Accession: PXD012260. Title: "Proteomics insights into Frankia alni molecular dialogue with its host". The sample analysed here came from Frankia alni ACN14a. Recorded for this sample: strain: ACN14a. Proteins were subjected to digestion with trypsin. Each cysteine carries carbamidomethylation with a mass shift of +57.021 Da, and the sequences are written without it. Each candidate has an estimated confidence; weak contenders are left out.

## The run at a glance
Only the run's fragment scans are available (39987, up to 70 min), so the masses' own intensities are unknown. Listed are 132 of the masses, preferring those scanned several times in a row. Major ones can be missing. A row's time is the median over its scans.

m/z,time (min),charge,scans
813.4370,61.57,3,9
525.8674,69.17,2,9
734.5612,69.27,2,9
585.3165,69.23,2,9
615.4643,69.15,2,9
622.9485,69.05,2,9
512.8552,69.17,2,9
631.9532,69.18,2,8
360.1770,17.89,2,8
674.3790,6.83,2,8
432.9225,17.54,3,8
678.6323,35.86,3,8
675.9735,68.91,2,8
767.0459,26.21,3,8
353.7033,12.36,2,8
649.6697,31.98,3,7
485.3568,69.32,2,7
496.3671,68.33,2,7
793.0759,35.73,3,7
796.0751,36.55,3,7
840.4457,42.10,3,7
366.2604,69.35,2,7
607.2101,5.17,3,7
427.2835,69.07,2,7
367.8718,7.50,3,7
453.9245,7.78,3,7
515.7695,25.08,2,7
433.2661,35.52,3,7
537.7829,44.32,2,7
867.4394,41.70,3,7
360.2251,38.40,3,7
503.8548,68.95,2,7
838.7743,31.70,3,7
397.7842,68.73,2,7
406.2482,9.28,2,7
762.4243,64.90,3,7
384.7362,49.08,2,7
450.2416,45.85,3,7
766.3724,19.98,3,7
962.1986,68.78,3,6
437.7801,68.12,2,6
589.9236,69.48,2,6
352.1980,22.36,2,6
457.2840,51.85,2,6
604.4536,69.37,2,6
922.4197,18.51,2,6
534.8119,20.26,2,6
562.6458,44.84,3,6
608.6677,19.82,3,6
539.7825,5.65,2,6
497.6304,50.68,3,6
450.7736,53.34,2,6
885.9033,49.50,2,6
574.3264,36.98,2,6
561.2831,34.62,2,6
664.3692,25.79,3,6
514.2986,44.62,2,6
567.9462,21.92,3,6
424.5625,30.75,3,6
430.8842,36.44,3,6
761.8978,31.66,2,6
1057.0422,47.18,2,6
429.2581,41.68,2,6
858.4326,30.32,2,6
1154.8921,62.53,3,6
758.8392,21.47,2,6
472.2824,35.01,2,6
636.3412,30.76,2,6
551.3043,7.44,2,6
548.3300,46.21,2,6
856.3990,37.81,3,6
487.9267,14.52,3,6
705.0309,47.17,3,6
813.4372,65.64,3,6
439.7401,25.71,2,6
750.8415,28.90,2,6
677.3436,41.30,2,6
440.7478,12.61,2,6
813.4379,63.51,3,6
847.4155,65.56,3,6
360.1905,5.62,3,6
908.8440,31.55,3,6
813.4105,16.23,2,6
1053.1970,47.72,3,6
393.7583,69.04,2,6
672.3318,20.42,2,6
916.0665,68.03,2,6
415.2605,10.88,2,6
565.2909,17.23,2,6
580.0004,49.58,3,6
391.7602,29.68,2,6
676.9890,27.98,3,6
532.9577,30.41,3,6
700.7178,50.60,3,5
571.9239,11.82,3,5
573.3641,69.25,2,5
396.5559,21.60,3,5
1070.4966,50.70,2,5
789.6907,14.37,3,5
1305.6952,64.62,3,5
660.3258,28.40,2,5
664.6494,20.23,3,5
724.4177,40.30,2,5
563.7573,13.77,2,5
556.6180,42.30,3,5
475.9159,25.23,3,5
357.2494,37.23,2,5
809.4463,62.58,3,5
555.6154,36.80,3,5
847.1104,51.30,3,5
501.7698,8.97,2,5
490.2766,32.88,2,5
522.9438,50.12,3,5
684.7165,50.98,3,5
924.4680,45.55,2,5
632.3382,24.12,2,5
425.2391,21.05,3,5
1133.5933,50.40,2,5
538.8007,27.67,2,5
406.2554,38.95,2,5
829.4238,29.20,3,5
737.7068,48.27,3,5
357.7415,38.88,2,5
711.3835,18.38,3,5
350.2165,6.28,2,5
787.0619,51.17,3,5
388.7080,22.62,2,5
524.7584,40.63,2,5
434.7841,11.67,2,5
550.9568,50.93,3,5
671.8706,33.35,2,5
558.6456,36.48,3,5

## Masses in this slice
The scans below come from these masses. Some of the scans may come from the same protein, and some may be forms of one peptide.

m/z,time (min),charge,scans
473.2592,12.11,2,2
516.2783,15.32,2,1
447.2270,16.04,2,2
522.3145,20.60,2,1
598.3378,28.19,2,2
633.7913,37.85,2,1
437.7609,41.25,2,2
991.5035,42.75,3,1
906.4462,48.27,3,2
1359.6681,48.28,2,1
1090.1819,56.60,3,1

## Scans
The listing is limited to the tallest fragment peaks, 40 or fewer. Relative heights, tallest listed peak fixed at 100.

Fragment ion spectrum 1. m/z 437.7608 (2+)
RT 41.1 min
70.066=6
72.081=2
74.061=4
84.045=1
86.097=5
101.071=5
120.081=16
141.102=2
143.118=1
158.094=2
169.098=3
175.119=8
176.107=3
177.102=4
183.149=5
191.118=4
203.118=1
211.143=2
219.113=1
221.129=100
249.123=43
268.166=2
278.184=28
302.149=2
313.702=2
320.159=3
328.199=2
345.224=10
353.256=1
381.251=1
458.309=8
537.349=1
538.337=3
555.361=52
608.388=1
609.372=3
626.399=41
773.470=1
Interpreted peaks:
  175.119 y1 +R
  345.224 y3 +GI
  458.309 y4 +I
  555.361 y5 +P
  278.184 y5++
  626.399 y6 +A
  313.702 y6++
  773.470 y7 +F
  249.123 b2 +TF
  320.159 b3 +A
  158.094 y1-NH3
  328.199 y3-NH3
  538.337 y5-NH3
  609.372 y6-NH3
  302.149 b3-H2O
  74.061 a1
  221.129 a2
  141.102 AP-CO internal
  169.098 AP internal
  183.149 PI-CO internal
  191.118 FA-CO internal
  211.143 PI internal
  219.113 FA internal
  268.166 PIG internal
  381.251 PIGI internal
  70.066 P immonium
  86.097 L/I immonium
  120.081 F immonium
Assignment: TFAPIGIR
Confidence in the match: almost certain, 99%
Protein: Polyketide cyclase (FRAAL0496, Q0RTD0)

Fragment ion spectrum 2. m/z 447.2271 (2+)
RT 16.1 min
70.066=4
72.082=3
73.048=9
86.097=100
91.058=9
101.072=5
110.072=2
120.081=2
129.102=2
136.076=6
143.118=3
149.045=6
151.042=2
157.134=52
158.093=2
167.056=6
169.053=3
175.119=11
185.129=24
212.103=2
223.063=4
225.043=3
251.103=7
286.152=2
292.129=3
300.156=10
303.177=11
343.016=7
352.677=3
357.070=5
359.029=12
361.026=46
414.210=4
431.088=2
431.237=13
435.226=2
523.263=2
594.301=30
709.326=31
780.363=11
Interpreted peaks:
  175.119 y1 +R
  303.177 y3 +GA
  431.237 y4 +Q
  594.301 y5 +Y
  709.326 y6 +D
  780.363 y7 +A
  185.129 b2 +LA
  300.156 b3 +D
  158.093 y1-NH3
  286.152 y3-NH3
  414.210 y4-NH3
  157.134 a2
  292.129 YQ internal
  86.097 L/I immonium
  101.072 Q immonium
  136.076 Y immonium
Assignment: LADYQGAR
Confidence in the match: almost certain, 99%
Protein: Polyketide cyclase (FRAAL0496, Q0RTD0)

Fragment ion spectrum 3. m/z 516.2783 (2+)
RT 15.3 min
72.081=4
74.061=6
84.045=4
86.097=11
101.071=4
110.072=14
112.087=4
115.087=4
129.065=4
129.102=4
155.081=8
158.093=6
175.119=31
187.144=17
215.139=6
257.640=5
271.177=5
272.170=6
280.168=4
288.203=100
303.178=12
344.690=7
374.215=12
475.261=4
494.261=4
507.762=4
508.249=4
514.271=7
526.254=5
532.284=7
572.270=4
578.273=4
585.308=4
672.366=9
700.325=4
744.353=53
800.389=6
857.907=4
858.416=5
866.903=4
Interpreted peaks:
  175.119 y1 +R
  288.203 y2 +I
  280.168 y4++ +RD
  344.690 y5++ +E
  215.139 b2 +TL
  744.353 b6
  158.093 y1-NH3
  271.177 y2-NH3
  800.389 y6-NH3
  74.061 a1
  187.144 a2
  507.762 precursor-NH3++
  84.045 E-H2O immonium
  86.097 L/I immonium
  112.087 R-NH3 immonium
Assignment: TLEERDIR
Confidence in the match: almost certain, 99%
Protein: Glutamine synthetase 2 (Glutamate--ammonia ligase 2) (glnA1, Q0RFE0)

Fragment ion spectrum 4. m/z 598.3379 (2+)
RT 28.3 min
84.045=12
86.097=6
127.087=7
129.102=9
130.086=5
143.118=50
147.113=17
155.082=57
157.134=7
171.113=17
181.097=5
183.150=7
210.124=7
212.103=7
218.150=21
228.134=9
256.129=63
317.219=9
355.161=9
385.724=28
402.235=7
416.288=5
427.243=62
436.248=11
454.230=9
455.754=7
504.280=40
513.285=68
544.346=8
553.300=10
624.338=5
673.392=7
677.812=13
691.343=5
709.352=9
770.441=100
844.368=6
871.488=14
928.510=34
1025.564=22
Interpreted peaks:
  147.113 y1 +K
  218.150 y2 +A
  317.219 y3 +V
  416.288 y4 +V
  544.346 y5 +Q
  673.392 y6 +E
  770.441 y7 +P
  385.724 y7++
  871.488 y8 +T
  436.248 y8++
  928.510 y9 +G
  1025.564 y10 +P
  513.285 y10++
  171.113 b2 +AV
  129.102 y1-H2O
  130.086 y1-NH3
  427.243 y8-H2O++
  455.754 y9-H2O++
  504.280 y10-H2O++
  143.118 a2
  127.087 PG-CO internal
  155.082 PG internal
  228.134 QV internal
  256.129 PGT internal
  355.161 PEQ internal
  454.230 PEQV internal
  553.300 PEQVV internal
  624.338 PEQVVA internal
  84.045 E-H2O immonium
Assignment: AVPGTPEQVVAK
Confidence in the match: almost certain, 99%
Protein: Polyketide cyclase (FRAAL0496, Q0RTD0)

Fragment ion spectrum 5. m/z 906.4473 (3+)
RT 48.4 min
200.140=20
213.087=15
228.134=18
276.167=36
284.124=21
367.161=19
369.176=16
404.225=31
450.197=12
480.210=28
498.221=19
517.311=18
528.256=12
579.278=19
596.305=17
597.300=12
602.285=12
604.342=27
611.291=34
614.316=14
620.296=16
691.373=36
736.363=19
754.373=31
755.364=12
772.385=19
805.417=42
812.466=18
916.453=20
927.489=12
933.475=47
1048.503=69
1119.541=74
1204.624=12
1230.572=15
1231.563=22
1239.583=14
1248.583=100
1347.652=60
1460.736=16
Interpreted peaks:
  276.167 y2 +TR
  404.225 y3 +Q
  517.311 y4 +L
  604.342 y5 +S
  691.373 y6 +S
  805.417 y7 +N
  933.475 y8 +Q
  1048.503 y9 +D
  1119.541 y10 +A
  1248.583 y11 +E
  1347.652 y12 +V
  1460.736 y13 +L
  228.134 b2 +QV
  614.316 b6
  772.385 b8 +SA
  916.453 y8-NH3
  1230.572 y11-H2O
  1231.563 y11-NH3
  498.221 b5-NH3
  596.305 b6-H2O
  754.373 b8-H2O
  755.364 b8-NH3
  1239.583 b13-H2O
  200.140 a2
  213.087 PD internal
  284.124 APD internal
Assignment: QVDATVSAPDATTLVEADQNSSLQTR
Confidence in the match: almost certain, 99%
Protein: Polyketide cyclase (FRAAL0496, Q0RTD0)

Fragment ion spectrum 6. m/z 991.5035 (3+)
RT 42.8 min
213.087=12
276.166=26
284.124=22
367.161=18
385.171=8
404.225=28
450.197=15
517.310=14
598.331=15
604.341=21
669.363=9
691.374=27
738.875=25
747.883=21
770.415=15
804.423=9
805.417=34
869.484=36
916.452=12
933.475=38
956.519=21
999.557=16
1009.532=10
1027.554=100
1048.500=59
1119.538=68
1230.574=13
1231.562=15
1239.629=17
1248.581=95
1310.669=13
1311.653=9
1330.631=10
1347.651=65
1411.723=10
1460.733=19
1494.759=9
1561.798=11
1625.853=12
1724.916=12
Compared with scan 5, the neutral mass is about 255.17 Da heavier. The peaks in common include scan 5's y6, y7, y8, y9, y10, y11, y12 and y13. Shifted by that mass: that scan's b6 to 869.484 (b8 here), b8 to 1027.554 (b10 here).
Interpreted peaks:
  276.166 y2 +TR
  404.225 y3 +Q
  517.310 y4 +L
  604.341 y5 +S
  691.374 y6 +S
  805.417 y7 +N
  933.475 y8 +Q
  1048.500 y9 +D
  1119.538 y10 +A
  1248.581 y11 +E
  1347.651 y12 +V
  1460.733 y13 +L
  598.331 b5
  669.363 b6 +A
  770.415 b7 +T
  869.484 b8 +V
  956.519 b9 +S
  1027.554 b10 +A
  1239.629 b12 +PD
  1310.669 b13 +A
  1411.723 b14 +T
  1625.853 b16 +TL
  1724.916 b17 +V
  916.452 y8-NH3
  1230.574 y11-H2O
  1231.562 y11-NH3
  1330.631 y12-NH3
  1494.759 b15-H2O
  747.883 b15-H2O++
  804.423 b16-H2O++
  999.557 a10
  213.087 PD internal
  284.124 APD internal
  385.171 PDAT internal
Assignment: VRQVDATVSAPDATTLVEADQNSSLQTR
Confidence in the match: almost certain, 99%
Protein: Polyketide cyclase (FRAAL0496, Q0RTD0)

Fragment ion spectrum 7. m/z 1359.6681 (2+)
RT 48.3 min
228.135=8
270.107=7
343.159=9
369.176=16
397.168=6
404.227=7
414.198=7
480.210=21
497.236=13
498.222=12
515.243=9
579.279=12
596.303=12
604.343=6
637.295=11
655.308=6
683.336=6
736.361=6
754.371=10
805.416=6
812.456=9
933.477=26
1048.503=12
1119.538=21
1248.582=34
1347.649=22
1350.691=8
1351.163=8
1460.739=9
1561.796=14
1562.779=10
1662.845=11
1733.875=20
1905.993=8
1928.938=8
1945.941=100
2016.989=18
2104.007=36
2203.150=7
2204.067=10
Interpreted peaks:
  404.227 y3 +QTR
  604.343 y5 +SL
  805.416 y7 +NS
  933.477 y8 +Q
  1048.503 y9 +D
  1119.538 y10 +A
  1248.582 y11 +E
  1347.649 y12 +V
  1460.739 y13 +L
  1561.796 y14 +T
  1662.845 y15 +T
  1733.875 y16 +A
  1945.941 y18 +PD
  2016.989 y19 +A
  2104.007 y20 +S
  228.135 b2 +QV
  343.159 b3 +D
  414.198 b4 +A
  515.243 b5 +T
  1928.938 y18-NH3
  397.168 b4-NH3
  497.236 b5-H2O
  498.222 b5-NH3
  596.303 b6-H2O
  683.336 b7-H2O
  754.371 b8-H2O
Assignment: QVDATVSAPDATTLVEADQNSSLQTR via the M+1 peak
Confidence in the match: almost certain, 99%
Protein: Polyketide cyclase (FRAAL0496, Q0RTD0)

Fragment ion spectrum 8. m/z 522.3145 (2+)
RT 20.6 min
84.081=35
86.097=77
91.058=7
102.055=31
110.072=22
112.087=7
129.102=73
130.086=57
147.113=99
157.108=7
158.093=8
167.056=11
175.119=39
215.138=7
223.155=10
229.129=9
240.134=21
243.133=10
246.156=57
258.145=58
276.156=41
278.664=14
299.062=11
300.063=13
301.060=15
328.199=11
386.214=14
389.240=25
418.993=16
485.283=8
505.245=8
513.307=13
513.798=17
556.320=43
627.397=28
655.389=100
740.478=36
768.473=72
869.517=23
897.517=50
Interpreted peaks:
  147.113 y1 +K
  276.156 y2 +E
  389.240 y3 +L
  485.283 b4
  556.320 b5 +A
  278.664 b5++
  655.389 b6 +V
  328.199 b6++
  768.473 b7 +L
  897.517 b8 +E
  129.102 y1-H2O
  130.086 y1-NH3
  258.145 y2-H2O
  869.517 y8-H2O
  627.397 a6
  740.478 a7
  513.307 precursor-H2O++
  513.798 precursor-NH3++
  215.138 LE-CO internal
  243.133 LE internal
  84.081 K-NH3 immonium
  86.097 L/I immonium
  102.055 E immonium
  112.087 R-NH3 immonium
Assignment: RLNTAVLEK
Confidence in the match: almost certain, 99%
Protein: Polyketide cyclase (FRAAL0496, Q0RTD0)

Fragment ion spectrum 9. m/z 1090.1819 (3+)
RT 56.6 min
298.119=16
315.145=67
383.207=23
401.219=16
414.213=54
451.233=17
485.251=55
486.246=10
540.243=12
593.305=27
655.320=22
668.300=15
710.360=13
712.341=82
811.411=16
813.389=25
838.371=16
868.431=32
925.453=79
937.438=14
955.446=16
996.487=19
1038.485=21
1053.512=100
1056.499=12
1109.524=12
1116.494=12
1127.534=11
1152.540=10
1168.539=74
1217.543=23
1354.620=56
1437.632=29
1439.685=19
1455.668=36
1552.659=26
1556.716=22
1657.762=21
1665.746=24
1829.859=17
Interpreted peaks:
  451.233 y3 +FER
  655.320 y5 +GF
  712.341 y6 +G
  811.411 y7 +V
  868.431 y8 +G
  925.453 y9 +G
  996.487 y10 +A
  1053.512 y11 +G
  1168.539 y12 +D
  1354.620 y13 +W
  1455.668 y14 +T
  1556.716 y15 +T
  1657.762 y16 +T
  1829.859 y18 +TA
  315.145 b2 +WQ
  414.213 b3 +V
  485.251 b4 +A
  710.360 b7 +PGA
  1152.540 b11
  1439.685 b14 +STV
  298.119 b2-NH3
  540.243 PGAGEQ internal
Assignment: WQVAPGAGEQQSTVTATTTWDGAGGVGGFFER
Confidence in the match: almost certain, 99%
Protein: Polyketide cyclase (FRAAL0496, Q0RTD0)

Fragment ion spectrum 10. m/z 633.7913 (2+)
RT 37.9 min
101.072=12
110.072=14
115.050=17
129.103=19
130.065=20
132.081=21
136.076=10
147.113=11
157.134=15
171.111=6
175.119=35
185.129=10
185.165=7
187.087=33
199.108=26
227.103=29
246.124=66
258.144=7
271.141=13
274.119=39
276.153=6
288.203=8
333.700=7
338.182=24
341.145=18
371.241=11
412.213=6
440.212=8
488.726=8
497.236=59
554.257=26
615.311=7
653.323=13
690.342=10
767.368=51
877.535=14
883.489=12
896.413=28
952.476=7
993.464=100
Interpreted peaks:
  175.119 y1 +R
  338.182 y2 +Y
  554.257 y4 +SE
  653.323 y5 +V
  767.368 y6 +N
  896.413 y7 +E
  993.464 y8 +P
  497.236 y8++
  274.119 b2 +SW
  488.726 y8-NH3++
  246.124 a2
  199.108 PE-CO internal
  227.103 PE internal
  341.145 PEN internal
  440.212 PENV internal
  136.076 Y immonium
Assignment: SWPENVSEYR
Confidence in the match: almost certain, 99%
Protein: Polyketide cyclase (FRAAL0496, Q0RTD0)

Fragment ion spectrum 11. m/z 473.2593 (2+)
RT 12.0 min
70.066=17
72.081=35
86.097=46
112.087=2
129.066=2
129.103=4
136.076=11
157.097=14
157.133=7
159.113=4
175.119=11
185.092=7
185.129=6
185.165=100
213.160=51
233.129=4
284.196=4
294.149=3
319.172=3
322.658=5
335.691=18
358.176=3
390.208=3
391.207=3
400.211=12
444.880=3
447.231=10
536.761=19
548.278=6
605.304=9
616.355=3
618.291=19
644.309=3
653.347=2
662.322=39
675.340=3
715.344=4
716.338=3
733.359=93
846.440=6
Interpreted peaks:
  175.119 y1 +R
  319.172 y3 +GS
  390.208 y4 +A
  447.231 y5 +G
  548.278 y6 +T
  605.304 y7 +G
  662.322 y8 +G
  733.359 y9 +A
  846.440 y10 +L
  213.160 b2 +VL
  284.196 b3 +A
  294.149 y7-H2O++
  644.309 y8-H2O
  322.658 y8-H2O++
  715.344 y9-H2O
  716.338 y9-NH3
  358.176 y9-H2O++
  185.165 a2
  129.066 AG internal
  157.133 LA-CO internal
  185.129 LA internal
  72.081 V immonium
  86.097 L/I immonium
  112.087 R-NH3 immonium
Assignment: VLAGGTGAGSR
Confidence in the match: almost certain, 99%
Protein: Polyketide cyclase (FRAAL0496, Q0RTD0)

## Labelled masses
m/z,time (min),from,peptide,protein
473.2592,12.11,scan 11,VLAGGTGAGSR,Polyketide cyclase (Q0RTD0)
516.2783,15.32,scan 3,TLEERDIR,glnA1
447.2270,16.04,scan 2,LADYQGAR,Polyketide cyclase (Q0RTD0)
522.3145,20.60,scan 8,RLNTAVLEK,Polyketide cyclase (Q0RTD0)
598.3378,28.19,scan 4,AVPGTPEQVVAK,Polyketide cyclase (Q0RTD0)
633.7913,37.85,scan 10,SWPENVSEYR,Polyketide cyclase (Q0RTD0)
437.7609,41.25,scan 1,TFAPIGIR,Polyketide cyclase (Q0RTD0)
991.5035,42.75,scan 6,VRQVDATVSAPDATTLVEADQNSSLQTR,Polyketide cyclase (Q0RTD0)
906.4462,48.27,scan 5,QVDATVSAPDATTLVEADQNSSLQTR,Polyketide cyclase (Q0RTD0)
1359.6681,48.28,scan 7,QVDATVSAPDATTLVEADQNSSLQTR via the M+1 peak,Polyketide cyclase (Q0RTD0)
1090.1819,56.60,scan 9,WQVAPGAGEQQSTVTATTTWDGAGGVGGFFER,Polyketide cyclase (Q0RTD0)

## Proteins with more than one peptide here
- Scans 1, 2, 4, 5, 6, 7, 8, 9, 10 and 11: 9 peptides of Polyketide cyclase (FRAAL0496, Q0RTD0). These scans cover residues 5-24, 27-47 and 59-135 of its 141 residues.